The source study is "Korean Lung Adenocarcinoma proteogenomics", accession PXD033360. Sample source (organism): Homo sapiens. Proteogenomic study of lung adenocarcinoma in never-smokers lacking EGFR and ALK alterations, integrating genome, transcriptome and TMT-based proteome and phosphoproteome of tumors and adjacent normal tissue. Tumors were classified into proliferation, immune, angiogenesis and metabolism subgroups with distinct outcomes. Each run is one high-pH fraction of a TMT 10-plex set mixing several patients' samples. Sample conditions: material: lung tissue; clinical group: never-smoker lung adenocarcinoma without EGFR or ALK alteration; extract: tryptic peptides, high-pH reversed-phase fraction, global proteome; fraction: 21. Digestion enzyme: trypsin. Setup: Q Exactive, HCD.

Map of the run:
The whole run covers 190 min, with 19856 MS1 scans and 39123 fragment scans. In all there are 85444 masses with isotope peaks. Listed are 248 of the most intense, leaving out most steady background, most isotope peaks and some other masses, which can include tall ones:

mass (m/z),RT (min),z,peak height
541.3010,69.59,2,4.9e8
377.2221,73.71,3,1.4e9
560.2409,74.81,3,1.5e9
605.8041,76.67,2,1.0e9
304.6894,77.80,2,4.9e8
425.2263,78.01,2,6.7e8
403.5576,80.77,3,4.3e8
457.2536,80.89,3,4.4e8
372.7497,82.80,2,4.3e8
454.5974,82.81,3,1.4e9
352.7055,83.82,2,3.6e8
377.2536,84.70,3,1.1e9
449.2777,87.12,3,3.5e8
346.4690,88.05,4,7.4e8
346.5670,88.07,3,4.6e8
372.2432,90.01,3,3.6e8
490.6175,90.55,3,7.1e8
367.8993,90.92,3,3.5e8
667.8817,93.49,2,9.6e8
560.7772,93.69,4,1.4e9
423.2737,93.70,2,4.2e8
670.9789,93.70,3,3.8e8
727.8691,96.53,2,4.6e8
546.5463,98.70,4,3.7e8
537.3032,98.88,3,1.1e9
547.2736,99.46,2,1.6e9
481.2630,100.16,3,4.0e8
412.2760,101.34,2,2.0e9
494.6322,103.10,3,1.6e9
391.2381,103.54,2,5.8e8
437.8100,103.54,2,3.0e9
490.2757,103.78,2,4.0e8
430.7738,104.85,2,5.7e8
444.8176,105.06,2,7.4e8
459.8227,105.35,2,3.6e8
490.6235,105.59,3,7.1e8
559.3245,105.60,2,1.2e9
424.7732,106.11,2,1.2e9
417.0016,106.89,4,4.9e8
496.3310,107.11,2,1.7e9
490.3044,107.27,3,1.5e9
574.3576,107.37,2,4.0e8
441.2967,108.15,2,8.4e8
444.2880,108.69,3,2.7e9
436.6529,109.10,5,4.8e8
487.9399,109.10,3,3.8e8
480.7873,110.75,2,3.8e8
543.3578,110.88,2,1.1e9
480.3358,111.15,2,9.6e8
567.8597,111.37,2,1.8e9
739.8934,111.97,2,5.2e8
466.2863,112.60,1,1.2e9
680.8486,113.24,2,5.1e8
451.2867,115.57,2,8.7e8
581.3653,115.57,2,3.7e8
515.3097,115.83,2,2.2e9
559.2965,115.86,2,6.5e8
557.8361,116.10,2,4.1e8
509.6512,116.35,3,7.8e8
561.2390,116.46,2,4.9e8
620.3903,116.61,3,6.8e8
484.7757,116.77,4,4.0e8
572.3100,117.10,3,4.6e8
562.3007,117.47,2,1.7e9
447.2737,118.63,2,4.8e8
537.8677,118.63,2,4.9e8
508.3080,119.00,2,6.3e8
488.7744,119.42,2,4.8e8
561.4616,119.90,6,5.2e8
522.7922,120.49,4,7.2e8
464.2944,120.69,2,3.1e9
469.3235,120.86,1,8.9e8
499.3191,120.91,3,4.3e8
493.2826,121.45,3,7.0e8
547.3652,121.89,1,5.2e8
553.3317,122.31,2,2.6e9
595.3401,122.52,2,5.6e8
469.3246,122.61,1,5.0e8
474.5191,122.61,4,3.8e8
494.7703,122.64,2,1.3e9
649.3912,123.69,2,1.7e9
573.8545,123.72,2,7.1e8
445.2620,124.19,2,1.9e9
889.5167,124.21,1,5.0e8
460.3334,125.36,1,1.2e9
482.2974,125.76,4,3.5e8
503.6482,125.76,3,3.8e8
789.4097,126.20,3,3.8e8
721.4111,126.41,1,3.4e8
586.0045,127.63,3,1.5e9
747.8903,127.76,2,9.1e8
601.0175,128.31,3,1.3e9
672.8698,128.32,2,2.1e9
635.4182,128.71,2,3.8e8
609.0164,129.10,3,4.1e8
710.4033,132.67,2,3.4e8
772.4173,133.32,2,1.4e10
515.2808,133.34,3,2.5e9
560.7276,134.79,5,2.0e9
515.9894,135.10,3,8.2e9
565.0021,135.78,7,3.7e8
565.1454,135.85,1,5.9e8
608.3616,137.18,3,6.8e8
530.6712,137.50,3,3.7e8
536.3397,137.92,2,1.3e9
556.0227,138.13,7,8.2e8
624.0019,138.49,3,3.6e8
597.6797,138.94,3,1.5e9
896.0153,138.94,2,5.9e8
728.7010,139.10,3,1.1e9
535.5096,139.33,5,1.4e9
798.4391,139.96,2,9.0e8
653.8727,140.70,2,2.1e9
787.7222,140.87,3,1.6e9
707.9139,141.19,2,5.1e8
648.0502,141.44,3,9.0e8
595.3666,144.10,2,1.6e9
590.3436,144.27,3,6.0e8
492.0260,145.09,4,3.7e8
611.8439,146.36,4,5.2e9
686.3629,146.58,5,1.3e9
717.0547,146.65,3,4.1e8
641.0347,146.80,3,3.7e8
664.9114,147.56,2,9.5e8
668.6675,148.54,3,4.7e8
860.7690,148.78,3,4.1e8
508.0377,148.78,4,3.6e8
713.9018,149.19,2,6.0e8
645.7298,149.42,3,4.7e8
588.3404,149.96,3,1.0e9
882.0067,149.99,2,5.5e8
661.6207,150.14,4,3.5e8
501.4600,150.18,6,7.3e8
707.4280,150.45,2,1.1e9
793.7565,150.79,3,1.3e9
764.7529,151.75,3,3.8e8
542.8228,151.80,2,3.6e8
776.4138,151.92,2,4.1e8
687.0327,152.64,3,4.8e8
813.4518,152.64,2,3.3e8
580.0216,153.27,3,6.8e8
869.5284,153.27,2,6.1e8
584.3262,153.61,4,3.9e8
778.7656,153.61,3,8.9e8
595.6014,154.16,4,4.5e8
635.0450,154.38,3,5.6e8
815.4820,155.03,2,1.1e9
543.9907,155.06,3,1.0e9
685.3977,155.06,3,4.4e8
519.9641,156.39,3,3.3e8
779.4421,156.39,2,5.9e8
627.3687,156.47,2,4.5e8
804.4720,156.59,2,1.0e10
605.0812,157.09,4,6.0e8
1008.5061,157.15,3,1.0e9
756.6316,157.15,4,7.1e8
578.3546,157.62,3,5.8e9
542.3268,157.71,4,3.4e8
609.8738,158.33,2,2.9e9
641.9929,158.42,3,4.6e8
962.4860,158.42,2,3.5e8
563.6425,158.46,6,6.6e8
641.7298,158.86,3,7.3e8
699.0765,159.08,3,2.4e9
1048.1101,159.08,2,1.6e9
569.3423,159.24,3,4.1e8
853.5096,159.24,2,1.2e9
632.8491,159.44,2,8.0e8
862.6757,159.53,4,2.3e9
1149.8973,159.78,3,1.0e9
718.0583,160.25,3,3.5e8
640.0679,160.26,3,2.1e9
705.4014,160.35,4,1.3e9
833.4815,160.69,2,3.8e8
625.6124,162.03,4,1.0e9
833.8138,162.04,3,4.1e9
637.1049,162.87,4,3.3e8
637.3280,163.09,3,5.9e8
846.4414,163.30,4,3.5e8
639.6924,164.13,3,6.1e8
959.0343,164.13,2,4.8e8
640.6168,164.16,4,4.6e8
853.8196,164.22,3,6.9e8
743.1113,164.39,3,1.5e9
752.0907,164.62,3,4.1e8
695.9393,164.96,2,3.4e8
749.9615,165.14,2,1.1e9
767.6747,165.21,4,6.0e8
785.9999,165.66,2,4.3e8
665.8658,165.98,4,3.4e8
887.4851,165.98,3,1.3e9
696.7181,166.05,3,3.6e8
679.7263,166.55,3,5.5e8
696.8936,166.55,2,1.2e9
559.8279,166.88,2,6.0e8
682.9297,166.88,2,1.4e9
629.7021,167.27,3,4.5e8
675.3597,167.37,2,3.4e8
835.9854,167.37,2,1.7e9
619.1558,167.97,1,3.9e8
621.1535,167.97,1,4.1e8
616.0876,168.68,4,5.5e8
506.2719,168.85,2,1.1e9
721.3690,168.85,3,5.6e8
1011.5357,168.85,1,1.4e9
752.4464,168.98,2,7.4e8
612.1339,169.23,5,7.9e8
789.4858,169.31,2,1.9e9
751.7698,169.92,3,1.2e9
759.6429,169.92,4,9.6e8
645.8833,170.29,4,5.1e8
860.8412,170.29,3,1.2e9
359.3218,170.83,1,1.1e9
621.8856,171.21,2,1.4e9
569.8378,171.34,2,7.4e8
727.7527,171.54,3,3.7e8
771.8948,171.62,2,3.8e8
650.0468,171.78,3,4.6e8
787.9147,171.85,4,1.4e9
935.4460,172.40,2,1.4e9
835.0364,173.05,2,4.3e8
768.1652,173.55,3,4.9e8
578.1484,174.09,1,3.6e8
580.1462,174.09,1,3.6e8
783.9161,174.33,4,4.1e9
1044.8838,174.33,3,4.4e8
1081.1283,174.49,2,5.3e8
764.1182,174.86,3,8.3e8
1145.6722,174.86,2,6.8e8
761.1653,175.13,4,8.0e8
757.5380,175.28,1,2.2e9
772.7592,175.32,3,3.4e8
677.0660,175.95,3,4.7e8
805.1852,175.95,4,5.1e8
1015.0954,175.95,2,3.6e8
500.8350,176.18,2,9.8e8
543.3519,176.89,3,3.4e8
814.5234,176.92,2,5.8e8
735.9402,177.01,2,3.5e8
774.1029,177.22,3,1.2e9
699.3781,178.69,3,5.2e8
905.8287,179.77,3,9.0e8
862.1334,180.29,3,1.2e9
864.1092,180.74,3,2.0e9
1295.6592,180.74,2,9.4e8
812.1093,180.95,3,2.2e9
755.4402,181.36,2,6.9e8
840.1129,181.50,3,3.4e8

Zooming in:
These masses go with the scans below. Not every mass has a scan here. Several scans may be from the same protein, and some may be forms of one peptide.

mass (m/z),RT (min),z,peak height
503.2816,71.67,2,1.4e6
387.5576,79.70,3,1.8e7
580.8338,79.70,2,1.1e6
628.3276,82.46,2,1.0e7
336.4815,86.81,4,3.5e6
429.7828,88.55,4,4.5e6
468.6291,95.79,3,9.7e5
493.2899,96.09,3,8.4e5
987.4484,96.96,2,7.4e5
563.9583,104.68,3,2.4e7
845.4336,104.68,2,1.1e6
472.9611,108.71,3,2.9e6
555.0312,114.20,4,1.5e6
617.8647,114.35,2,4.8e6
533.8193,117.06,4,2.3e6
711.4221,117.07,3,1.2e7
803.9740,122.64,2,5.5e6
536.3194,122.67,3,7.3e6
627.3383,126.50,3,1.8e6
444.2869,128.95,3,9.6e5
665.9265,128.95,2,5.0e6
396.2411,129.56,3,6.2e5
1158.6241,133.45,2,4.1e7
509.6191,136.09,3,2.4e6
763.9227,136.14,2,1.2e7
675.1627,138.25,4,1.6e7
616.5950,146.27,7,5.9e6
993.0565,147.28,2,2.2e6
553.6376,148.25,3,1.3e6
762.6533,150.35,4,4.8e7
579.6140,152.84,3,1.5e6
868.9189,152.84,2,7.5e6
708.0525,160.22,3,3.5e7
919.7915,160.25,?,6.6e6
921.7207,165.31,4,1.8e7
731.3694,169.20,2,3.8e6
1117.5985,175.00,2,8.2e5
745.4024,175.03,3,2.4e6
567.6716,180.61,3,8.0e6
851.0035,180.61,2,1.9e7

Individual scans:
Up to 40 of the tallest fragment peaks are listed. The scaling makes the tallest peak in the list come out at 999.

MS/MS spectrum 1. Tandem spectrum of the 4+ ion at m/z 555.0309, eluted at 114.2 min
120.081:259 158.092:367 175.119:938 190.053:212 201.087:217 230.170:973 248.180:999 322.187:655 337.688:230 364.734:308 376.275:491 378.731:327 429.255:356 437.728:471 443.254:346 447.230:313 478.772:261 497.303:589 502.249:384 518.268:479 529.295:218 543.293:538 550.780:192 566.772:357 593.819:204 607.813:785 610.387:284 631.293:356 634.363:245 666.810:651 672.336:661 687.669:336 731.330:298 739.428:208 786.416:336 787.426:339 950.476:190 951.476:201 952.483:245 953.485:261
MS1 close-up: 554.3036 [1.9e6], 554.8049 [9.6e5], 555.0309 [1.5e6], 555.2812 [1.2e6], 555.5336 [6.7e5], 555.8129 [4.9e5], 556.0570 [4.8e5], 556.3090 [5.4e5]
Suggested sequence: [TMT6plex]-RQLEEAEEEAT[Formyl]RANASR, leaning, 80%; else [TMT6plex]-RQLEEAEEEATRANAS[Formyl]R, doubtful, 5%; else none of these, doubtful, 15%
Positional isomers that this scan does not fully resolve.
From: Myosin-10 (MYH10, P35580)
Marked peaks, assuming the first:
y_1-NH3	158.092
y_1	175.119
int. EA	201.087
whole tag	230.170
y_6^2	337.688
b_4^2	378.731
y_8^2	437.728
b_5^2	443.254
y_4	447.230
b_6^2	478.772
b_2-NH3	497.303
y_9^2	502.249
y_5	518.268
b_7^2	543.293
p-NH3^4	550.780
y_10^2	566.772
b_8^2	607.813
b_3-NH3	610.387
y_11^2	631.293
y_12^2	666.810
b_9^2	672.336
y_13^2	731.330
b_4-NH3	739.428

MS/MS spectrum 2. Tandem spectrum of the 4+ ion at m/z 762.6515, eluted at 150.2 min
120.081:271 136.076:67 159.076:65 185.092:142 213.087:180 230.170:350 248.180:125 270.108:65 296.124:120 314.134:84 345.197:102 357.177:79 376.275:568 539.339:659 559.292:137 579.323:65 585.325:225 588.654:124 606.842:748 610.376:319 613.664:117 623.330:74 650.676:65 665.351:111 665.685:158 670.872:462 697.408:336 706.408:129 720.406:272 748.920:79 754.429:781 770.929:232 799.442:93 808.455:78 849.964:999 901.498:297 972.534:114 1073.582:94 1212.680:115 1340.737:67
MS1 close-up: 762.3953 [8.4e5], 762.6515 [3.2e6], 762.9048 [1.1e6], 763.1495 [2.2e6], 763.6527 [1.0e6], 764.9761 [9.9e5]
Suggested sequence: [TMT6plex]-DVDRIVGLDQVTGM[Oxidation]TETAFGSAYK[TMT6plex], confident, 99%
From: Myosin-10 (MYH10, P35580)
Marked peaks:
imm F	120.081
imm Y	136.076
int. TG	159.076
whole tag	230.170
b_1	345.197
int. LDQ	357.177
y_1	376.275
y_2	539.339
b_3	559.292
b_9^2	606.842
y_3	610.376
b_10^2	670.872
y_4	697.408
b_11^2	720.406
y_5	754.429
b_12^2	770.929
b_13^2	799.442
y_6	901.498
y_7	972.534
y_8	1073.582
b_9	1212.680
b_10	1340.737

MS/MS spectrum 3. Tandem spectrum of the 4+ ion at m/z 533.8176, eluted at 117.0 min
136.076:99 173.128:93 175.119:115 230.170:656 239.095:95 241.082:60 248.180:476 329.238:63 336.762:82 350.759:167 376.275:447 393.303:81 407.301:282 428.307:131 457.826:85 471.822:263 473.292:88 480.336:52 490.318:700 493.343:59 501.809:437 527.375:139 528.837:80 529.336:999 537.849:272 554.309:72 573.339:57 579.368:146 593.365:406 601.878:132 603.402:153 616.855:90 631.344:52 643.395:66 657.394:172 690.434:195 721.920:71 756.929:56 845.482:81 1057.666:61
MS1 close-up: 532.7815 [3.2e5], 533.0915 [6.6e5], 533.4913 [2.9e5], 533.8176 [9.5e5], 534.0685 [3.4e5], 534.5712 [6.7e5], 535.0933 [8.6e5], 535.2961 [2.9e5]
Suggested sequence: [TMT6plex]-K[TMT6plex]IIEDQQESLNK[TMT6plex], confident, 99%
From: Lupus La protein (SSB, P05455)
Marked peaks:
whole tag	230.170
b_2^2	350.759
y_1	376.275
b_3^2	407.301
b_4^2	471.822
y_2-NH3	473.292
y_2	490.318
b_5^2	529.336
b_6^2	593.365
y_3	603.402
b_7^2	657.394
y_4	690.434
b_8^2	721.920
b_5	1057.666

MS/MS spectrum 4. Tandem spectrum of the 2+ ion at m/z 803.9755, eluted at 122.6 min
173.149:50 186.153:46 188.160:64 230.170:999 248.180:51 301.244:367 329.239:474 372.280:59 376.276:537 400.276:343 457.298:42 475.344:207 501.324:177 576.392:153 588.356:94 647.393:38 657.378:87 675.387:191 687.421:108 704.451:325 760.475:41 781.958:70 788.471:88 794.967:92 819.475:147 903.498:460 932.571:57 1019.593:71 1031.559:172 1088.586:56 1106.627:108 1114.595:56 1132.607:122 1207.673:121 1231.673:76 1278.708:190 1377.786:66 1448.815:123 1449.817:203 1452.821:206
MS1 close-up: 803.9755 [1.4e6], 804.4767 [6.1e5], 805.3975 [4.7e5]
Suggested sequence: [TMT6plex]-VATSSLDQTVK[TMT6plex], confident, 99%
From: WD repeat-containing protein 18 (WDR18, Q9BV38)
Marked peaks:
whole tag	230.170
a_1	301.244
b_1	329.239
a_2	372.280
y_1	376.276
b_2	400.276
y_2	475.344
b_3	501.324
y_3	576.392
b_4	588.356
a_5	647.393
b_5-H2O	657.378
b_5	675.387
y_4-NH3	687.421
y_4	704.451
a_6	760.475
b_6	788.471
p-H2O^2	794.967
y_5	819.475
b_7	903.498
y_7	1019.593
b_8	1031.559
y_8	1106.627
b_9-H2O	1114.595
b_9	1132.607
y_9	1207.673
b_10	1231.673
y_10	1278.708

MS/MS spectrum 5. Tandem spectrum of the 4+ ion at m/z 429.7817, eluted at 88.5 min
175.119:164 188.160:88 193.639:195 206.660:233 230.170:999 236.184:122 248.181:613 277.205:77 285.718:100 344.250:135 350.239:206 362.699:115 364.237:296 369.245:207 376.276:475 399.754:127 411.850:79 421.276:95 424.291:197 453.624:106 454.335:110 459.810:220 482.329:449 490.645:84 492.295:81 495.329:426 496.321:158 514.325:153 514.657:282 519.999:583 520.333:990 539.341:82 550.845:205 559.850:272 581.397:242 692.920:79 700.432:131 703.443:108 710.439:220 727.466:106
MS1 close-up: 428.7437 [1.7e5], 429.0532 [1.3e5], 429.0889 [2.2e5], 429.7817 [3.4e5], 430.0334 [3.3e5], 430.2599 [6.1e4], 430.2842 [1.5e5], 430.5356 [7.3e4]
Suggested sequence: [TMT6plex]-RIVEAANK[TMT6plex]K[TMT6plex], confident, 99%
From: NADH dehydrogenase [ubiquinone] 1 alpha subcomplex assembly factor 2 (NDUFAF2, Q8N183)
Marked peaks:
b_1^2	193.639
whole tag	230.170
b_4^2	364.237
y_1	376.276
b_5^2	399.754
y_3^2	424.291
y_4^2	459.810
b_2-NH3	482.329
b_7^2	492.295
y_5^2	495.329
y_6-H2O^2	550.845
y_6^2	559.850
b_3-NH3	581.397
b_4-NH3	710.439
b_4	727.466

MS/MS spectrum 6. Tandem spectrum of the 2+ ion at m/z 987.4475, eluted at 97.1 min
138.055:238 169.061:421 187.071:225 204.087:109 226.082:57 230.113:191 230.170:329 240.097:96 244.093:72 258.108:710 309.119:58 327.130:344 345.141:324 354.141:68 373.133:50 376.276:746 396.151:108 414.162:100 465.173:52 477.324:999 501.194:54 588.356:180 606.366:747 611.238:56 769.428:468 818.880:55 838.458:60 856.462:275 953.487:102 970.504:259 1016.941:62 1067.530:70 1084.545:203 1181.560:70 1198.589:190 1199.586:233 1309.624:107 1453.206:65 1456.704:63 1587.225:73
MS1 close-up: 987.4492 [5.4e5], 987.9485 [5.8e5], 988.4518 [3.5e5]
Suggested sequence: [Acetyl]-SGASSSEQNNNSYETK[TMT6plex], confident, 99%
From: 6-phosphofructo-2-kinase/fructose-2,6-bisphosphatase 2 (PFKFB2, O60825)
Marked peaks:
b_2-H2O	169.061
b_2	187.071
a_3	230.113
whole tag	230.170
b_3-H2O	240.097
b_3	258.108
b_4-H2O	327.130
b_4	345.141
y_1	376.276
b_5-H2O	414.162
y_2	477.324
b_6-H2O	501.194
y_3-H2O	588.356
y_3	606.366
y_4	769.428
y_5-H2O	838.458
y_5	856.462
y_6	970.504
y_7	1084.545
y_8-NH3	1181.560
y_8	1198.589
y_8 iso1	1199.586
y_9-NH3	1309.624

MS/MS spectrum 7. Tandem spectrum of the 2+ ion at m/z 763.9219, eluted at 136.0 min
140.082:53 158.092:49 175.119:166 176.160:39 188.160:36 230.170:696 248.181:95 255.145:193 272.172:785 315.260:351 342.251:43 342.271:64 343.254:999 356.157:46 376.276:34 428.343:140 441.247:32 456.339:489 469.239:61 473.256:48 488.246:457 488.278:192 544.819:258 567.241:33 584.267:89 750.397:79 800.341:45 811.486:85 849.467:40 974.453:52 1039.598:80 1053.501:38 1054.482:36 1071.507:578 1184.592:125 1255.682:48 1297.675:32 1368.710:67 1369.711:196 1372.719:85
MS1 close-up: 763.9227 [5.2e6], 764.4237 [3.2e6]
Suggested sequence: [TMT6plex]-LIPGSNLDSEPR, confident, 99%
From: Protein GOLM2 (GOLM2, Q6P4E1)
Marked peaks:
y_1-NH3	158.092
y_1	175.119
whole tag	230.170
y_2-NH3	255.145
y_2	272.172
a_1	315.260
b_1	343.254
int. PGSN	356.157
a_2	428.343
b_2	456.339
int. PGSNL	469.239
y_4	488.246
int. PGSNLD	584.267
b_6	811.486
y_9	974.453
b_8	1039.598
y_10-H2O	1053.501
y_10-NH3	1054.482
y_10	1071.507
y_11	1184.592
b_10	1255.682

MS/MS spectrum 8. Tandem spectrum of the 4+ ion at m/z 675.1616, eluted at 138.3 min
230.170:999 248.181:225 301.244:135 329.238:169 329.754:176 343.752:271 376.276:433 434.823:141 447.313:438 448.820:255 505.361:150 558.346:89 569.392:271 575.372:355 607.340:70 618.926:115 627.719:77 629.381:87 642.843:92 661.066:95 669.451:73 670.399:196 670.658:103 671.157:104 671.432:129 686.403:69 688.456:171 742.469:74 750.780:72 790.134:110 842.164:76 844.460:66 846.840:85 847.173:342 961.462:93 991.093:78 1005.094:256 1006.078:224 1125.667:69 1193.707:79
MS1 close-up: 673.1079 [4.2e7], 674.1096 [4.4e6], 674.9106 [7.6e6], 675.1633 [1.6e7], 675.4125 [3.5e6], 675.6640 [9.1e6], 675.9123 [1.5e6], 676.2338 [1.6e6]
Suggested sequence: [TMT6plex]-VK[TMT6plex]PLLQVTRQEEELQAK[TMT6plex] as its M+1 isotope, confident, 99%
From: Myosin-10 (MYH10, P35580)
Marked peaks:
whole tag	230.170
a_1	301.244
b_1	329.238
b_2^2	343.752
y_1	376.276
y_2	447.313
b_4^2	448.820
b_5^2	505.361
y_3-NH3	558.346
b_6^2	569.392
y_3	575.372
b_7^2	618.926
b_8^2	669.451
b_13^3	670.399
p-NH3^4	670.658
y_4-NH3	671.432
y_4	688.456
b_15^3	750.780
y_16^3	790.134
y_12^2	844.460
b_13^2	1005.094
y_15^2	1006.078
b_15^2	1125.667

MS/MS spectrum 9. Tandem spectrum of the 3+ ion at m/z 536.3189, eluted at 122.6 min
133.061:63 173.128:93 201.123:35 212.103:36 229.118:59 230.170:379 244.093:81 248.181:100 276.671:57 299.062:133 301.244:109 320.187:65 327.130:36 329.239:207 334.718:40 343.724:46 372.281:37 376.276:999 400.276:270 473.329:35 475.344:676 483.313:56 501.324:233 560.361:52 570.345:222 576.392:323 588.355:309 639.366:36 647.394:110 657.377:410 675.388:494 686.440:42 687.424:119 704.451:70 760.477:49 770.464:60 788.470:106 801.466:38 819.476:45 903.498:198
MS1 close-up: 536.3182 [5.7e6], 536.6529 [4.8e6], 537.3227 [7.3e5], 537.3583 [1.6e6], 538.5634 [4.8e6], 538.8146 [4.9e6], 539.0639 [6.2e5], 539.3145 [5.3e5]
Same neutral mass as scan 4, in a different charge state and at about the same time. Shared peaks include scan 4's b_5, b_6, b_7, y_1, y_2, y_3, y_4 and y_5.
Suggested sequence: [TMT6plex]-VATSSLDQTVK[TMT6plex], confident, 99%
From: WD repeat-containing protein 18 (WDR18, Q9BV38)
Marked peaks:
int. SL-CO	173.128
int. SL	201.123
int. LD	229.118
whole tag	230.170
int. DQ	244.093
a_1	301.244
b_1	329.239
y_4-H2O^2	343.724
a_2	372.281
y_1	376.276
b_2	400.276
a_3	473.329
y_2	475.344
b_3-H2O	483.313
b_3	501.324
a_4	560.361
b_4-H2O	570.345
y_3	576.392
b_4	588.355
a_5	647.394
b_5-H2O	657.377
b_5	675.388
y_4-H2O	686.440
y_4-NH3	687.424
y_4	704.451
a_6	760.477
b_6-H2O	770.464
b_6	788.470
y_5-H2O	801.466
y_5	819.476
b_7	903.498

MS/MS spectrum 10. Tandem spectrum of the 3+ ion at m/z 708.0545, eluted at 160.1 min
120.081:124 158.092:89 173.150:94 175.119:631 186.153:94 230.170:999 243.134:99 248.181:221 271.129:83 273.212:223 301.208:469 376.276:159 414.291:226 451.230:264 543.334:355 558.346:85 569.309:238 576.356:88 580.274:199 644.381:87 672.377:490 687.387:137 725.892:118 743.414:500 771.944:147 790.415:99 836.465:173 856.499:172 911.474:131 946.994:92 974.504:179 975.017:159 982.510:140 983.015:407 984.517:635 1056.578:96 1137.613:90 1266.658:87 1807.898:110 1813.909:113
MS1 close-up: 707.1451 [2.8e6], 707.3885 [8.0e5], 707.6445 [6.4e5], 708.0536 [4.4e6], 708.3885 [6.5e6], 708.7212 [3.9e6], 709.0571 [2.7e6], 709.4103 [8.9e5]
Suggested sequence: [TMT6plex]-ALEEALEAK[TMT6plex]EEFER, confident, 99%
From: Myosin-10 (MYH10, P35580)
Marked peaks:
imm F	120.081
y_1-NH3	158.092
y_1	175.119
whole tag	230.170
int. LE	243.134
a_1	273.212
b_1	301.208
b_2	414.291
y_3	451.230
b_3	543.334
int. EAK[TMT6plex]	558.346
y_7^2	569.309
y_4	580.274
a_4	644.381
b_4	672.377
int. EAK[TMT6plex]E	687.387
y_10^2	725.892
b_5	743.414
b_10^2	771.944
y_11^2	790.415
b_11^2	836.465
b_6	856.499
y_13^2	911.474
b_8	1056.578
y_7	1137.613
y_8	1266.658

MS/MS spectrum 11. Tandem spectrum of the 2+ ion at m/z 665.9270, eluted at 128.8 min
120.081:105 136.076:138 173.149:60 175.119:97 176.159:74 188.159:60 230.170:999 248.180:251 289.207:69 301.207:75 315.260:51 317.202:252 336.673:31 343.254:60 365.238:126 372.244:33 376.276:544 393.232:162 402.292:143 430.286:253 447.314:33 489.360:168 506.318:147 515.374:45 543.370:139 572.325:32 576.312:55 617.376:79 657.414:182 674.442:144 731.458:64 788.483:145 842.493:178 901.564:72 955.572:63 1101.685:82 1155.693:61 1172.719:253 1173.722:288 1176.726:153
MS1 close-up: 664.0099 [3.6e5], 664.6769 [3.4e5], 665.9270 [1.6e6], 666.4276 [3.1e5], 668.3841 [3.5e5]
Suggested sequence: [TMT6plex]-SLINGQIK[TMT6plex], confident, 99%
From: Transcobalamin-1 (TCN1, P20061)
Marked peaks:
whole tag	230.170
a_1	289.207
b_1	317.202
y_1	376.276
a_2	402.292
b_2	430.286
y_2	489.360
a_3	515.374
b_3	543.370
b_4	657.414
y_4	674.442
y_5	788.483
b_6	842.493
y_6	901.564
b_7	955.572

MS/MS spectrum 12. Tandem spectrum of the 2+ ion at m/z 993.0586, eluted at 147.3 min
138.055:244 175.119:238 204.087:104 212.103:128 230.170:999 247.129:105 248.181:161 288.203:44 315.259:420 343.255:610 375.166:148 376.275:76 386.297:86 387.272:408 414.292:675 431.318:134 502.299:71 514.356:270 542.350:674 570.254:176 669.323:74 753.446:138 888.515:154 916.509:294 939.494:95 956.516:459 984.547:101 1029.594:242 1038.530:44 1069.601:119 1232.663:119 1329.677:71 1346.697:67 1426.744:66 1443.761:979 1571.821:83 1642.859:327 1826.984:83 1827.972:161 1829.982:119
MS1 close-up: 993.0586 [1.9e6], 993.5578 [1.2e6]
Suggested sequence: [TMT6plex]-IAQPNYIPTQQDVLR, confident, 99%
From: Guanine nucleotide-binding protein G(i) subunit alpha-1 (GNAI1, P63096)
Marked peaks:
y_1	175.119
int. PN	212.103
whole tag	230.170
y_2	288.203
a_1	315.259
b_1	343.255
int. PNY	375.166
a_2	386.297
y_3	387.272
b_2	414.292
y_4	502.299
a_3	514.356
b_3	542.350
int. PTQQD	570.254
int. PTQQDV	669.323
b_5	753.446
a_6	888.515
b_6	916.509
y_8-NH3	939.494
y_8	956.516
p-NH3^2	984.547
b_7	1029.594
y_9	1069.601
y_10	1232.663
y_11-NH3	1329.677
y_11	1346.697
y_12-NH3	1426.744
y_12	1443.761
y_13	1571.821
y_14	1642.859

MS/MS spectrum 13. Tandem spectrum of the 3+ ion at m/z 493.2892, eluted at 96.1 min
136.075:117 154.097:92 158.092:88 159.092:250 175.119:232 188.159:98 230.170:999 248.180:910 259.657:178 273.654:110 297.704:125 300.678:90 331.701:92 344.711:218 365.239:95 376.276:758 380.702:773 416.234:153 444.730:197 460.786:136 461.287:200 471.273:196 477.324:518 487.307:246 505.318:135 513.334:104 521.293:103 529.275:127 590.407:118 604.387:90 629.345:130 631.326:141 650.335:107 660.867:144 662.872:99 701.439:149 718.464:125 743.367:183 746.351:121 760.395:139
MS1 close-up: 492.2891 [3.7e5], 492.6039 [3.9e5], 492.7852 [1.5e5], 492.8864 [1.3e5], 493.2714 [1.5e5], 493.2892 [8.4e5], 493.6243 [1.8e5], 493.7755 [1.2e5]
Suggested sequence: [TMT6plex]-RC[Carbamidomethyl]VDQLTK[TMT6plex], confident, 99%
From: F-BAR and double SH3 domains protein 2 (FCHSD2, O94868)
Marked peaks:
whole tag	230.170
b_2^2	273.654
y_1	376.276
b_4^2	380.702
b_5^2	444.730
y_2	477.324
b_2-NH3	529.275
y_3	590.407
y_4-NH3	701.439
y_4	718.464
b_4-NH3	743.367
b_4	760.395

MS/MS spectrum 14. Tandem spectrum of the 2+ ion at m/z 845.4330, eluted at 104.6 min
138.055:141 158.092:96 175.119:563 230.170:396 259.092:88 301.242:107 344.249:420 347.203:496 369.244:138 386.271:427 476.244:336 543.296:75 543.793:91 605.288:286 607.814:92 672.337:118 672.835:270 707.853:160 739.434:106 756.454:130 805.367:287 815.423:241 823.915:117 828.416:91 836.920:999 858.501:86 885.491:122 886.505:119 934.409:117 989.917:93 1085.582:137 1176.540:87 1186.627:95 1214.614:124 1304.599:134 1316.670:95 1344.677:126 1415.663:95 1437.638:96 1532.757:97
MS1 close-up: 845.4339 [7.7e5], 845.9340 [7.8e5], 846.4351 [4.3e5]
Suggested sequence: [TMT6plex]-RQLEEAEEEATR, confident, 99%
From: Myosin-10 (MYH10, P35580)
Marked peaks:
y_1-NH3	158.092
y_1	175.119
whole tag	230.170
int. EE	259.092
y_3	347.203
b_1	386.271
y_4	476.244
b_7^2	543.296
b_7^2 iso1	543.793
y_5	605.288
b_8^2	607.814
b_9^2	672.337
b_10^2	707.853
b_4-NH3	739.434
b_4	756.454
y_7	805.367
p-NH3^2	836.920
b_5	885.491
y_8	934.409
b_7	1085.582
y_10	1176.540
a_8	1186.627
b_8	1214.614
y_11	1304.599

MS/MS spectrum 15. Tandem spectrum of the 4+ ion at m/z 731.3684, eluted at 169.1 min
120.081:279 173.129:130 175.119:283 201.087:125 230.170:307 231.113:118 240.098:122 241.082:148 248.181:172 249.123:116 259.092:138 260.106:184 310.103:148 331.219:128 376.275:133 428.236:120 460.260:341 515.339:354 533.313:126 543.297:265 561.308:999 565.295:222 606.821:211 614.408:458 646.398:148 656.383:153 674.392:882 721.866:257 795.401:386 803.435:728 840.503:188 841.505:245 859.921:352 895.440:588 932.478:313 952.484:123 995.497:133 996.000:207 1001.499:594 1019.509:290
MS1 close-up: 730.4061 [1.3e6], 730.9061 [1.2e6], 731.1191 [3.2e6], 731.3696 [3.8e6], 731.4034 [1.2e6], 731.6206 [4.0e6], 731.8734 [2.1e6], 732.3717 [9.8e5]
Suggested sequence: [TMT6plex]-TETIEESLAEFTEQFNQLHNRR as its M+1 isotope, confident, 99%
From: Cyclin-dependent kinase 18 (CDK18, Q07002)
Marked peaks:
imm F	120.081
y_1	175.119
int. AE	201.087
whole tag	230.170
int. FT-H2O	231.113
int. EE-H2O	241.082
int. FT	249.123
int. EE	259.092
b_1	331.219
y_3-NH3	428.236
b_2	460.260
a_3	533.313
b_3-H2O	543.297
b_3	561.308
y_4-NH3	565.295
y_9^2	606.821
a_4	646.398
b_4-H2O	656.383
b_4	674.392
y_11^2	721.866
y_12^2	795.401
b_5	803.435
y_13^2	859.921
y_14^2	895.440
b_6	932.478
y_16^2	995.497
y_16^2 iso1	996.000
b_7-H2O	1001.499
b_7	1019.509

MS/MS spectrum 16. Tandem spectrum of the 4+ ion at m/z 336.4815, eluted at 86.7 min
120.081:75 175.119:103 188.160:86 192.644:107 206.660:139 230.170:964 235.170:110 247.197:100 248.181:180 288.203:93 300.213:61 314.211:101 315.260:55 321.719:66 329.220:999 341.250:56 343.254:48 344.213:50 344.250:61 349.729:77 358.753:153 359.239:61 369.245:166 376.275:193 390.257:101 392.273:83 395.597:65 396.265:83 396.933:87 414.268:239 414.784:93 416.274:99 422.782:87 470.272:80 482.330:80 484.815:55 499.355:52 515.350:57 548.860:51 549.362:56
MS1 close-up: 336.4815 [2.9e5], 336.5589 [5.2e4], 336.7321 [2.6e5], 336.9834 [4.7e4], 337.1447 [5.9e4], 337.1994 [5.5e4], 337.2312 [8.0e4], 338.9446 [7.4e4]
Suggested sequence: [TMT6plex]-RLQALRK[TMT6plex], leaning, 80%; else [TMT6plex]-LRAQLRK[TMT6plex], doubtful, 15%
Another sequence also explains some of the peaks.
From: Thioredoxin domain-containing protein 9 (TXNDC9, O14530) (or a close relative), if the peptide is right
Marked peaks, assuming the first:
whole tag	230.170
b_3^2	314.211
b_4^2	349.729
y_4^2	358.753
y_1	376.275
y_5-NH3^2	414.268
y_5^2	422.782
b_2-NH3	482.330
b_2	499.355
y_2-NH3	515.350

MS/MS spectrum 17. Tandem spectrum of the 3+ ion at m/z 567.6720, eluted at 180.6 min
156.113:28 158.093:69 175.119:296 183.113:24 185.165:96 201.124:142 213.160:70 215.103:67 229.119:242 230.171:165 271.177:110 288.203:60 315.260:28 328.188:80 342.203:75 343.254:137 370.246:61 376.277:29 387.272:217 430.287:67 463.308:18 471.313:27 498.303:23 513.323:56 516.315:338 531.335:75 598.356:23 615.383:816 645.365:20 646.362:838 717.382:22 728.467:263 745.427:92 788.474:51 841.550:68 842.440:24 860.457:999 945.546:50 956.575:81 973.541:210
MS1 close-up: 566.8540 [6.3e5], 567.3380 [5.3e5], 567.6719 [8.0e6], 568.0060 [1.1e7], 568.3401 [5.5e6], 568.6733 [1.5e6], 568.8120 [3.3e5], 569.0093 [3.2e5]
Suggested sequence: [TMT6plex]-LSTDVDLIVEVLR, confident, 99%
From: La-related protein 4B (LARP4B, Q92615)
Marked peaks:
y_1-NH3	158.093
y_1	175.119
int. IV-CO	185.165
int. DL-CO	201.124
int. IV	213.160
int. DV	215.103
int. DL	229.119
whole tag	230.171
y_2-NH3	271.177
y_2	288.203
a_1	315.260
int. VDL	328.188
int. DLI	342.203
b_1	343.254
y_3-NH3	370.246
y_3	387.272
b_2	430.287
y_4-H2O	498.303
b_3-H2O	513.323
y_4	516.315
b_3	531.335
y_5-NH3	598.356
y_5	615.383
b_4	646.362
y_6	728.467
b_5	745.427
y_7	841.550
b_6-H2O	842.440
b_6	860.457
a_7	945.546
y_8	956.575
b_7	973.541

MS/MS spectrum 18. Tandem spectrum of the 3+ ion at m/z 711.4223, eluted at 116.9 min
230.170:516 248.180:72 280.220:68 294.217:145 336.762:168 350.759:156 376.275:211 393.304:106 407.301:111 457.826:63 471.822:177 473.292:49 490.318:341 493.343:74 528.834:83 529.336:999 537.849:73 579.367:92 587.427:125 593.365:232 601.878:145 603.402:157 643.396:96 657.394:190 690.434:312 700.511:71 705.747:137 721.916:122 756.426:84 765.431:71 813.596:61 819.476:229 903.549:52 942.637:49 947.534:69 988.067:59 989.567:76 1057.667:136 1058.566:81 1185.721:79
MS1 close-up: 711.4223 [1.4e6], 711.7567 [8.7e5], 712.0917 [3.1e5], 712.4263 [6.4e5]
The same neutral mass as scan 3, at another charge and at about the same time. Recurring here: scan 3's b_5^2, b_6^2, b_7^2, b_8^2, y_1, y_2, y_3 and y_4.
Suggested sequence: [TMT6plex]-K[TMT6plex]IIEDQQESLNK[TMT6plex], confident, 99%
From: Lupus La protein (SSB, P05455)
Marked peaks:
whole tag	230.170
b_1^2	294.217
b_2^2	350.759
y_1	376.275
b_3^2	407.301
b_4^2	471.822
y_2-NH3	473.292
y_2	490.318
b_5^2	529.336
b_1	587.427
b_6^2	593.365
y_3	603.402
b_7^2	657.394
y_4	690.434
b_2	700.511
p-NH3^3	705.747
b_8^2	721.916
b_9-H2O^2	756.426
b_9^2	765.431
b_3	813.596
y_5	819.476
b_4	942.637
y_6	947.534
b_5	1057.667
y_7-NH3	1058.566
b_6	1185.721

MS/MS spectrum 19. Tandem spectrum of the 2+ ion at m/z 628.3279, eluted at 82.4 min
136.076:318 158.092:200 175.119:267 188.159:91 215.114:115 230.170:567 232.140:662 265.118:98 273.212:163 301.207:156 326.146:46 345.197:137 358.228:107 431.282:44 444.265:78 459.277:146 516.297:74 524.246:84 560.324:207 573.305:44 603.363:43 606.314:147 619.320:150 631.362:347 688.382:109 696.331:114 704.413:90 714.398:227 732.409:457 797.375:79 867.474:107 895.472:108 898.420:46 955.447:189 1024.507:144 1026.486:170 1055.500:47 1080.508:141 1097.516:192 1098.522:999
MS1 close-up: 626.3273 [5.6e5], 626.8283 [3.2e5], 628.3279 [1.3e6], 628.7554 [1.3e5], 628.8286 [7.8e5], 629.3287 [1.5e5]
Suggested sequence: [TMT6plex]-AGTTATYEGR, confident, 99%
From: Plakophilin-2 (PKP2, Q99959)
Marked peaks:
imm Y	136.076
y_1-NH3	158.092
y_1	175.119
y_2-NH3	215.114
whole tag	230.170
y_2	232.140
int. TY	265.118
a_1	273.212
b_1	301.207
b_2	358.228
a_3	431.282
b_3	459.277
y_4	524.246
b_4	560.324
a_5	603.363
p-H2O^2	619.320
b_5	631.362
y_6	696.331
a_6	704.413
b_6-H2O	714.398
b_6	732.409
y_7	797.375
a_7	867.474
b_7	895.472
y_8	898.420
y_9	955.447
b_8	1024.507

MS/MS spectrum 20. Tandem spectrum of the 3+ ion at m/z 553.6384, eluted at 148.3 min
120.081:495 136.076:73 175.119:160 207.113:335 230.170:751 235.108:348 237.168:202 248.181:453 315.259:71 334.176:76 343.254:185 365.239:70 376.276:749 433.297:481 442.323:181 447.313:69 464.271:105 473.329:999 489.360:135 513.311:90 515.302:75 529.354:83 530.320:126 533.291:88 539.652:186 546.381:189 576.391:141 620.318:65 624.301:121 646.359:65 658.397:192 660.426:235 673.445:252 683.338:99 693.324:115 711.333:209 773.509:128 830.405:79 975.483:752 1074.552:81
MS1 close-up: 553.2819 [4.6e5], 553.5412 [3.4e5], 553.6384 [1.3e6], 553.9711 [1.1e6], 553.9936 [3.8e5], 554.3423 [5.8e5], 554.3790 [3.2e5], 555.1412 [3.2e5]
Suggested sequence: [TMT6plex]-SFC[Carbamidomethyl]SFQPSLK[TMT6plex], confident, 99%
From: WD repeat- and FYVE domain-containing protein 4 (WDFY4, Q6ZS81)
Marked peaks:
imm F	120.081
whole tag	230.170
y_1	376.276
b_2	464.271
y_2	489.360
y_3	576.391
b_3	624.301
y_4	673.445
a_4	683.338
b_4-H2O	693.324
b_4	711.333

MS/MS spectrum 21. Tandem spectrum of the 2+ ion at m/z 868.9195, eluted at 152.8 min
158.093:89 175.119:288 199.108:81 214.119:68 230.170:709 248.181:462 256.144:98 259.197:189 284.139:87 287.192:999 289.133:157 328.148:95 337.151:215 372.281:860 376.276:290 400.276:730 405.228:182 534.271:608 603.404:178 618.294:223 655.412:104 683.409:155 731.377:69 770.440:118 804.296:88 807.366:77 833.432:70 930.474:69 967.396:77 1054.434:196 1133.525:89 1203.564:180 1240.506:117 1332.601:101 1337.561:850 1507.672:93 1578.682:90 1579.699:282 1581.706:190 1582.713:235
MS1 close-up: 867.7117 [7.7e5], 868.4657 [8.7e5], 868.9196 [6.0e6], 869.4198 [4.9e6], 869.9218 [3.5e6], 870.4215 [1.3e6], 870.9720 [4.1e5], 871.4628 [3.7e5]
Suggested sequence: [TMT6plex]-GLPWSC[Carbamidomethyl]SADEVMR, confident, 99%
From: Heterogeneous nuclear ribonucleoprotein H2 (HNRNPH2, P55795)
Marked peaks:
y_1-NH3	158.093
y_1	175.119
whole tag	230.170
int. PW-CO	256.144
a_1	259.197
int. PW	284.139
b_1	287.192
y_2-NH3	289.133
a_2	372.281
b_2	400.276
y_3	405.228
y_4	534.271
a_4	655.412
b_4	683.409
b_5	770.440
y_7	807.366
b_6	930.474
y_8	967.396
y_9	1054.434
b_9	1203.564
y_10	1240.506
b_10	1332.601
y_11	1337.561

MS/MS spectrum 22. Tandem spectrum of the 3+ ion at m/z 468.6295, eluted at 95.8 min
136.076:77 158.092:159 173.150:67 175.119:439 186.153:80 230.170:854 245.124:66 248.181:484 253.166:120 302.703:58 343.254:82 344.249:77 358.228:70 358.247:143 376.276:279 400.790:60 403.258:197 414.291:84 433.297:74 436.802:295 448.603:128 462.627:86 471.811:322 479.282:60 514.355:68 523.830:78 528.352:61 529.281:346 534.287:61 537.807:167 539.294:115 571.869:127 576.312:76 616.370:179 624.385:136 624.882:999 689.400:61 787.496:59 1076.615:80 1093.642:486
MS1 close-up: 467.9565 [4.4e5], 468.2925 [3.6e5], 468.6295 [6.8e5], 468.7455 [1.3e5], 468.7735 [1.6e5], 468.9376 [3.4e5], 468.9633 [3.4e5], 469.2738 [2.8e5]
Suggested sequence: [TMT6plex]-QK[TMT6plex]LNLSSR, confident, 99%
From: Myosin-10 (MYH10, P35580)
Marked peaks:
y_1-NH3	158.092
y_1	175.119
whole tag	230.170
y_2-NH3	245.124
b_1	358.228
b_2^2	358.247
p-H2O^3	462.627
b_4^2	471.811
y_7^2	523.830
b_5^2	528.352
b_6^2	571.869
y_5	576.312
y_6	689.400

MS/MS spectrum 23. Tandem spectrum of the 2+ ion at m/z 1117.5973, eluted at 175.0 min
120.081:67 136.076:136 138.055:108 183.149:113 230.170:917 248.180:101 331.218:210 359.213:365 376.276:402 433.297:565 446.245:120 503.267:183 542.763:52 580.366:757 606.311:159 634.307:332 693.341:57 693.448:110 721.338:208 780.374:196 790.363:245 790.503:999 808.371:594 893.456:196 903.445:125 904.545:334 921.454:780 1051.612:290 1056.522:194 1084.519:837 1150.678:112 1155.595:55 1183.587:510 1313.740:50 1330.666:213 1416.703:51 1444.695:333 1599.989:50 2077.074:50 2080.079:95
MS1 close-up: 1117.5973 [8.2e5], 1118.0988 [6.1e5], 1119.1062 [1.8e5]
Suggested sequence: [TMT6plex]-ESGMSSLYVFNPIFGK[TMT6plex], confident, 99%
From: ER membrane protein complex subunit 1 (EMC1, Q8N766)
Marked peaks:
imm F	120.081
imm Y	136.076
whole tag	230.170
a_1	331.218
b_1	359.213
y_1	376.276
y_2	433.297
b_2	446.245
b_3	503.267
y_3	580.366
a_4	606.311
b_4	634.307
a_5	693.341
y_4	693.448
b_5	721.338
a_6	780.374
b_6-H2O	790.363
y_5	790.503
b_6	808.371
a_7	893.456
b_7-H2O	903.445
y_6	904.545
b_7	921.454
y_7	1051.612
a_8	1056.522
b_8	1084.519
y_8	1150.678
a_9	1155.595
b_9	1183.587
y_9	1313.740
b_10	1330.666
a_11	1416.703
b_11	1444.695

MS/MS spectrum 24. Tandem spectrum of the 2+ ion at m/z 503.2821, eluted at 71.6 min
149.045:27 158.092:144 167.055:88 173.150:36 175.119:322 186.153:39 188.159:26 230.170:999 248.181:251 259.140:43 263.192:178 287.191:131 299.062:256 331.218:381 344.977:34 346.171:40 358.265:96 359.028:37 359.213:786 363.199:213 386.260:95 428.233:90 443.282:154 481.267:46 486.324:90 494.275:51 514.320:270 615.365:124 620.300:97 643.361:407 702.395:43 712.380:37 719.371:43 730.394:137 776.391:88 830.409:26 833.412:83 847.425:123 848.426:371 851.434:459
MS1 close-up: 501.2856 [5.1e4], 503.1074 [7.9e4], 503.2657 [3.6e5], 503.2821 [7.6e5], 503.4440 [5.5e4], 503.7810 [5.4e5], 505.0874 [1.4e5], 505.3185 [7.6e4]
Suggested sequence: [TMT6plex]-GVGAESTR, confident, 99%
From: WD repeat- and FYVE domain-containing protein 4 (WDFY4, Q6ZS81)
Marked peaks:
y_1-NH3	158.092
y_1	175.119
whole tag	230.170
y_2-NH3	259.140
b_1	287.191
y_3-NH3	346.171
a_2	358.265
y_3	363.199
b_2	386.260
b_3	443.282
a_4	486.324
p-H2O^2	494.275
b_4	514.320
a_5	615.365
y_6	620.300
b_5	643.361
a_6	702.395
b_6-H2O	712.380
y_7	719.371
b_6	730.394

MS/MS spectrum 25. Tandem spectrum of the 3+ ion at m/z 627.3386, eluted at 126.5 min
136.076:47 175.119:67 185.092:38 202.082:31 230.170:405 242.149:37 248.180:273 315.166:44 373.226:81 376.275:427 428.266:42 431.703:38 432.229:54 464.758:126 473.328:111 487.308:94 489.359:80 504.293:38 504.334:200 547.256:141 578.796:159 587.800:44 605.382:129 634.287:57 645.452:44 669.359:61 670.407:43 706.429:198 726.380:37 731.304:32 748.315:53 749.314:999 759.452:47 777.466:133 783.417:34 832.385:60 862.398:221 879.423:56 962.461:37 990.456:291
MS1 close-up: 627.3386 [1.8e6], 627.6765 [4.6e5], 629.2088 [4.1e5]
Suggested sequence: [TMT6plex]-SDDSDLQLATTQK[TMT6plex], confident, 99%
From: Importin subunit alpha-7 (KPNA6, O60684)
Marked peaks:
whole tag	230.170
int. LQ	242.149
y_1	376.275
b_2	432.229
y_2-NH3	487.308
y_2	504.334
b_3	547.256
y_3	605.382
b_4	634.287
y_4	706.429
b_5-H2O	731.304
b_5	749.314
y_5-H2O	759.452
y_5	777.466
b_6	862.398
a_7	962.461
b_7	990.456

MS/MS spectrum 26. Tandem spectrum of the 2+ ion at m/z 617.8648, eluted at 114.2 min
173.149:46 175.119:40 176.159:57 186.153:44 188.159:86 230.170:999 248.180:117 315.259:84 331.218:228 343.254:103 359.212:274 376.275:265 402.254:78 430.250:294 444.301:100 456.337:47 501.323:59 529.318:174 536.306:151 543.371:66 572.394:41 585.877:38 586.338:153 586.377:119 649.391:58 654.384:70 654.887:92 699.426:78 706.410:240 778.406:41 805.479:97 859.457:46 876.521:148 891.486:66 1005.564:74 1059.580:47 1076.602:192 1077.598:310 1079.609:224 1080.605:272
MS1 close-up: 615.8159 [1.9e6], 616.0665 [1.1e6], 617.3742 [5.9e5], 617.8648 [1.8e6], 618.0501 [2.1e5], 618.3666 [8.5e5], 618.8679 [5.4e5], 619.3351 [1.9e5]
Suggested sequence: [TMT6plex]-EAVGLC[Carbamidomethyl]K[TMT6plex], confident, 99%
From: Beta-mannosidase (MANBA, O00462)
Marked peaks:
whole tag	230.170
a_1	331.218
b_1	359.212
y_1	376.275
a_2	402.254
b_2	430.250
a_3	501.323
b_3	529.318
y_2	536.306
b_4	586.338
y_3	649.391
b_5	699.426
y_4	706.410
y_5	805.479
b_6	859.457
y_6	876.521

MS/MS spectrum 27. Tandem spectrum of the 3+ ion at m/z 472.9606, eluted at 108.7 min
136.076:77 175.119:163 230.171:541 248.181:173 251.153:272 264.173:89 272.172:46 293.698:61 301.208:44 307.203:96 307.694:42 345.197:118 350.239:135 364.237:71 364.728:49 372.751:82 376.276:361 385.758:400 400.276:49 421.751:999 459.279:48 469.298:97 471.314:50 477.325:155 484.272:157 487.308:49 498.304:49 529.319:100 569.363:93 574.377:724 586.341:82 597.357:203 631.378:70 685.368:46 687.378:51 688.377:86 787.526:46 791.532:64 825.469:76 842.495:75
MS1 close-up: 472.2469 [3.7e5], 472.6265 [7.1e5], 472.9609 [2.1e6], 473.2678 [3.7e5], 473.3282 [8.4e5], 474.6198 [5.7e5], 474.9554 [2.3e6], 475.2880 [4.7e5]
Suggested sequence: [TMT6plex]-DRILDPTK[TMT6plex] as its M+1 isotope, confident, 99%
From: Inactive tyrosine-protein kinase 7 (PTK7, Q13308)
Marked peaks:
whole tag	230.171
b_2^2	251.153
b_3^2	307.694
b_1	345.197
b_4^2	364.237
y_1	376.276
b_5^2	421.751
y_2	477.325
b_2-NH3	484.272
int. RILD	498.304
y_3	574.377
b_3-NH3	597.357
b_5-NH3	825.469
b_5	842.495

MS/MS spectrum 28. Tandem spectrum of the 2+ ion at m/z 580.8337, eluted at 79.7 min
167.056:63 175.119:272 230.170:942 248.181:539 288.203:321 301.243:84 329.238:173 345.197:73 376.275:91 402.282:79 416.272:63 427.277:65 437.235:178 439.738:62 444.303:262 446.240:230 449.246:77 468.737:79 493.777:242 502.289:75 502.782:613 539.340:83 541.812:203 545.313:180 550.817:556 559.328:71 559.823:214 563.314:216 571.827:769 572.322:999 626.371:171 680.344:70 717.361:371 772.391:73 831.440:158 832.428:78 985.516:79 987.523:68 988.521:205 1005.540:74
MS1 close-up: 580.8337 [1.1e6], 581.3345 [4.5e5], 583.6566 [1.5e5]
Suggested sequence: [TMT6plex]-VSEGDRLR, confident, 99%
From: Myosin-10 (MYH10, P35580)
Marked peaks:
y_1	175.119
whole tag	230.170
y_2	288.203
a_1	301.243
b_1	329.238
b_2	416.272
y_3-NH3	427.277
b_6^2	437.235
y_3	444.303
b_7^2	493.777
b_3	545.313
y_4	559.328
p-H2O^2	571.827
p-NH3^2	572.322
b_5	717.361
y_7	832.428

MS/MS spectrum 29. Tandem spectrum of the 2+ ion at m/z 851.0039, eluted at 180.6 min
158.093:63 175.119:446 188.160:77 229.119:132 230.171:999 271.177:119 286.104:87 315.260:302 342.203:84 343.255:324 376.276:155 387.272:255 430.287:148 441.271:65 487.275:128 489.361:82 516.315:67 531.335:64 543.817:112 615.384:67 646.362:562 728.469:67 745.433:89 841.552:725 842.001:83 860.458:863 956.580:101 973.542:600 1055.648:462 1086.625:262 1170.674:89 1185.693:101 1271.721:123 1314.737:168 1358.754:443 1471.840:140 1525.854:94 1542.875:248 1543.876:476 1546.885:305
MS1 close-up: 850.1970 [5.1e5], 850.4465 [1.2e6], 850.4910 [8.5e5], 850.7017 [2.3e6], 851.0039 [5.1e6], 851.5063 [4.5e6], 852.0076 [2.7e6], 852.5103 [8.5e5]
The same neutral mass as scan 17, at another charge and at about the same time. The peaks in common include scan 17's b_7, y_1, y_3, y_4, y_5, y_6, y_7 and y_8.
Suggested sequence: [TMT6plex]-LSTDVDLIVEVLR, confident, 99%
From: La-related protein 4B (LARP4B, Q92615)
Marked peaks:
y_1-NH3	158.093
y_1	175.119
int. DL	229.119
whole tag	230.171
y_2-NH3	271.177
a_1	315.260
int. DLI	342.203
b_1	343.255
y_3	387.272
b_2	430.287
int. VDLI	441.271
y_4	516.315
b_3	531.335
y_5	615.384
b_4	646.362
y_6	728.469
b_5	745.433
y_7	841.552
p-H2O^2	842.001
b_6	860.458
y_8	956.580
b_7	973.542
y_9	1055.648
b_8	1086.625
y_10	1170.674
b_9	1185.693
y_11	1271.721
b_10	1314.737
y_12	1358.754

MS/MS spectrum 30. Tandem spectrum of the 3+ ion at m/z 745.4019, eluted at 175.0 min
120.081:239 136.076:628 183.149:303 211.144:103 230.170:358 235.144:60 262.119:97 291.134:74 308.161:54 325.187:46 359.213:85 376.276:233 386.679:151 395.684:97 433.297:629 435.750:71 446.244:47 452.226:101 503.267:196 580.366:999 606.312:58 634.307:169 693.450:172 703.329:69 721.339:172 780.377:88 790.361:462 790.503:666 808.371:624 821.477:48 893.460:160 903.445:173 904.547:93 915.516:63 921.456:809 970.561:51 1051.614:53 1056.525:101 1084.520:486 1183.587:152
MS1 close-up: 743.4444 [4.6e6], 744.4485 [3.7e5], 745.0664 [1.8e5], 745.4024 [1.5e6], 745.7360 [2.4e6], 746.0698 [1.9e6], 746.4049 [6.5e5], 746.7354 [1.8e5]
Same neutral mass as scan 23, in a different charge state and at about the same time. Shared peaks include scan 23's b_9, y_1, y_2, y_3, y_4, y_5, y_6 and y_7.
Suggested sequence: [TMT6plex]-ESGMSSLYVFNPIFGK[TMT6plex], confident, 99%
From: ER membrane protein complex subunit 1 (EMC1, Q8N766)
Marked peaks:
imm F	120.081
imm Y	136.076
int. PI-CO	183.149
int. PI	211.144
whole tag	230.170
int. FN	262.119
int. NPI	325.187
b_1	359.213
y_1	376.276
y_2	433.297
b_2	446.244
b_3	503.267
y_3	580.366
a_4	606.312
b_4	634.307
y_4	693.450
b_5-H2O	703.329
b_5	721.339
a_6	780.377
b_6-H2O	790.361
y_5	790.503
b_6	808.371
a_7	893.460
b_7-H2O	903.445
y_6	904.547
b_7	921.456
y_7	1051.614
a_8	1056.525
b_8	1084.520
b_9	1183.587

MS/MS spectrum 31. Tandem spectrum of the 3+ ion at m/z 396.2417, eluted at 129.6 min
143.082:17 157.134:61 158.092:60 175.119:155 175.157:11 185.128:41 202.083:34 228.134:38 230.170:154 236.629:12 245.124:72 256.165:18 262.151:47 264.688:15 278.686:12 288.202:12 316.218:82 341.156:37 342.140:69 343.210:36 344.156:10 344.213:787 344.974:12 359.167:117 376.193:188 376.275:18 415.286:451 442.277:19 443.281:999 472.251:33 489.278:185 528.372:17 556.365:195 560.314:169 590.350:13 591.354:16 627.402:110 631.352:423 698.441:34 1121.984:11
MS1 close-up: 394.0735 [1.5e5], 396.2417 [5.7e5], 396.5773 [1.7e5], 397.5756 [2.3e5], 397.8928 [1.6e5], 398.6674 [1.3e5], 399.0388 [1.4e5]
Suggested sequence: [TMT6plex]-NVIAALNSR, confident, 99%
From: ER membrane protein complex subunit 1 (EMC1, Q8N766)
Marked peaks:
int. AA	143.082
int. IA-CO	157.134
y_1-NH3	158.092
y_1	175.119
int. IA	185.128
int. NS	202.083
int. LN	228.134
whole tag	230.170
y_4-NH3^2	236.629
y_2-NH3	245.124
int. IAA	256.165
y_2	262.151
a_1	316.218
b_1	344.213
y_3-NH3	359.167
y_3	376.193
a_2	415.286
b_2	443.281
y_4-NH3	472.251
y_4	489.278
a_3	528.372
b_3	556.365
y_5	560.314
b_4	627.402
y_6	631.352
b_5	698.441

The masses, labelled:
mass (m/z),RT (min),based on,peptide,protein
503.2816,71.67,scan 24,[TMT6plex]-GVGAESTR,WDFY4
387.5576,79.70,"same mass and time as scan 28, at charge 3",[TMT6plex]-VSEGDRLR,MYH10
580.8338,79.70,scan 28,[TMT6plex]-VSEGDRLR,MYH10
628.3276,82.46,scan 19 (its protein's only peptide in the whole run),[TMT6plex]-AGTTATYEGR,PKP2 (rests on one peptide)
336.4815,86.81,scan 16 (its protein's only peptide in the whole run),[TMT6plex]-RLQALRK[TMT6plex] (uncertain),"TXNDC9 (or a close relative), if the peptide is right (rests on one peptide)"
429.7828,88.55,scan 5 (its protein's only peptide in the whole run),[TMT6plex]-RIVEAANK[TMT6plex]K[TMT6plex],NDUFAF2 (rests on one peptide)
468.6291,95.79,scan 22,[TMT6plex]-QK[TMT6plex]LNLSSR,MYH10
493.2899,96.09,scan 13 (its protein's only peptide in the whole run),[TMT6plex]-RC[Carbamidomethyl]VDQLTK[TMT6plex],FCHSD2 (rests on one peptide)
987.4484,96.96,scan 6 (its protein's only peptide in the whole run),[Acetyl]-SGASSSEQNNNSYETK[TMT6plex],PFKFB2 (rests on one peptide)
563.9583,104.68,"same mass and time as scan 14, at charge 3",[TMT6plex]-RQLEEAEEEATR,MYH10
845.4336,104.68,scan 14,[TMT6plex]-RQLEEAEEEATR,MYH10
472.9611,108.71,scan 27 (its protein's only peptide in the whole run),[TMT6plex]-DRILDPTK[TMT6plex] as its M+1 isotope,PTK7 (rests on one peptide)
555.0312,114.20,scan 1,[TMT6plex]-RQLEEAEEEAT[Formyl]RANASR (site uncertain),MYH10
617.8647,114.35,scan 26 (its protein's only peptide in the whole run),[TMT6plex]-EAVGLC[Carbamidomethyl]K[TMT6plex],MANBA (rests on one peptide)
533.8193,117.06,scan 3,[TMT6plex]-K[TMT6plex]IIEDQQESLNK[TMT6plex],SSB
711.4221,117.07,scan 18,[TMT6plex]-K[TMT6plex]IIEDQQESLNK[TMT6plex],SSB
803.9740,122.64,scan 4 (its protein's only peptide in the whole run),[TMT6plex]-VATSSLDQTVK[TMT6plex],WDR18 (rests on one peptide)
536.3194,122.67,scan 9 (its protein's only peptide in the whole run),[TMT6plex]-VATSSLDQTVK[TMT6plex],WDR18 (rests on one peptide)
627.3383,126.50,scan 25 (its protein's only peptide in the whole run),[TMT6plex]-SDDSDLQLATTQK[TMT6plex],KPNA6 (rests on one peptide)
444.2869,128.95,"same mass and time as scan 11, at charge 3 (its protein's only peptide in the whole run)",[TMT6plex]-SLINGQIK[TMT6plex],TCN1 (rests on one peptide)
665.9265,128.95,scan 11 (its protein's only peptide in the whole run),[TMT6plex]-SLINGQIK[TMT6plex],TCN1 (rests on one peptide)
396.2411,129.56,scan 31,[TMT6plex]-NVIAALNSR,EMC1
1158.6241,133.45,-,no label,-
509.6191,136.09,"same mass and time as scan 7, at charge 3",[TMT6plex]-LIPGSNLDSEPR,GOLM2
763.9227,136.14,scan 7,[TMT6plex]-LIPGSNLDSEPR,GOLM2
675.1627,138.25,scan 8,[TMT6plex]-VK[TMT6plex]PLLQVTRQEEELQAK[TMT6plex] as its M+1 isotope,MYH10
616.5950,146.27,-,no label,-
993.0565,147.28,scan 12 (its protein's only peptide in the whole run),[TMT6plex]-IAQPNYIPTQQDVLR,GNAI1 (rests on one peptide)
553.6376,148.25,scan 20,[TMT6plex]-SFC[Carbamidomethyl]SFQPSLK[TMT6plex],WDFY4
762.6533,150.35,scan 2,[TMT6plex]-DVDRIVGLDQVTGM[Oxidation]TETAFGSAYK[TMT6plex],MYH10
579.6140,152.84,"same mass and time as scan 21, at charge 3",[TMT6plex]-GLPWSC[Carbamidomethyl]SADEVMR,HNRNPH2
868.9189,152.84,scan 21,[TMT6plex]-GLPWSC[Carbamidomethyl]SADEVMR,HNRNPH2
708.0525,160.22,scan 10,[TMT6plex]-ALEEALEAK[TMT6plex]EEFER,MYH10
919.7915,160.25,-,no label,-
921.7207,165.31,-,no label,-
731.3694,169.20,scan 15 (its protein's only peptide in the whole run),[TMT6plex]-TETIEESLAEFTEQFNQLHNRR as its M+1 isotope,CDK18 (rests on one peptide)
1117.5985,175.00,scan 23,[TMT6plex]-ESGMSSLYVFNPIFGK[TMT6plex],EMC1
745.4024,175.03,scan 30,[TMT6plex]-ESGMSSLYVFNPIFGK[TMT6plex],EMC1
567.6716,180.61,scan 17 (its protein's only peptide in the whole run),[TMT6plex]-LSTDVDLIVEVLR,LARP4B (rests on one peptide)
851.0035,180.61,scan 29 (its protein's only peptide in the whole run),[TMT6plex]-LSTDVDLIVEVLR,LARP4B (rests on one peptide)

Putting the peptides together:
- Scans 1, 2, 8, 10, 14, 22 and 28: 7 peptides of Myosin-10 (MYH10, P35580). These scans cover residues 621-644, 841-857, 1268-1275, 1330-1337, 1491-1504 and 1884-1900 of its 1976 residues.
- Scans 20 and 24: 2 peptides of WD repeat- and FYVE domain-containing protein 4 (WDFY4, Q6ZS81). These scans cover residues 1836-1843 and 2508-2517 of its 3184 residues.
- Scans 23, 30 and 31: 2 peptides of ER membrane protein complex subunit 1 (EMC1, Q8N766). These scans cover residues 61-69 and 595-610 of its 993 residues.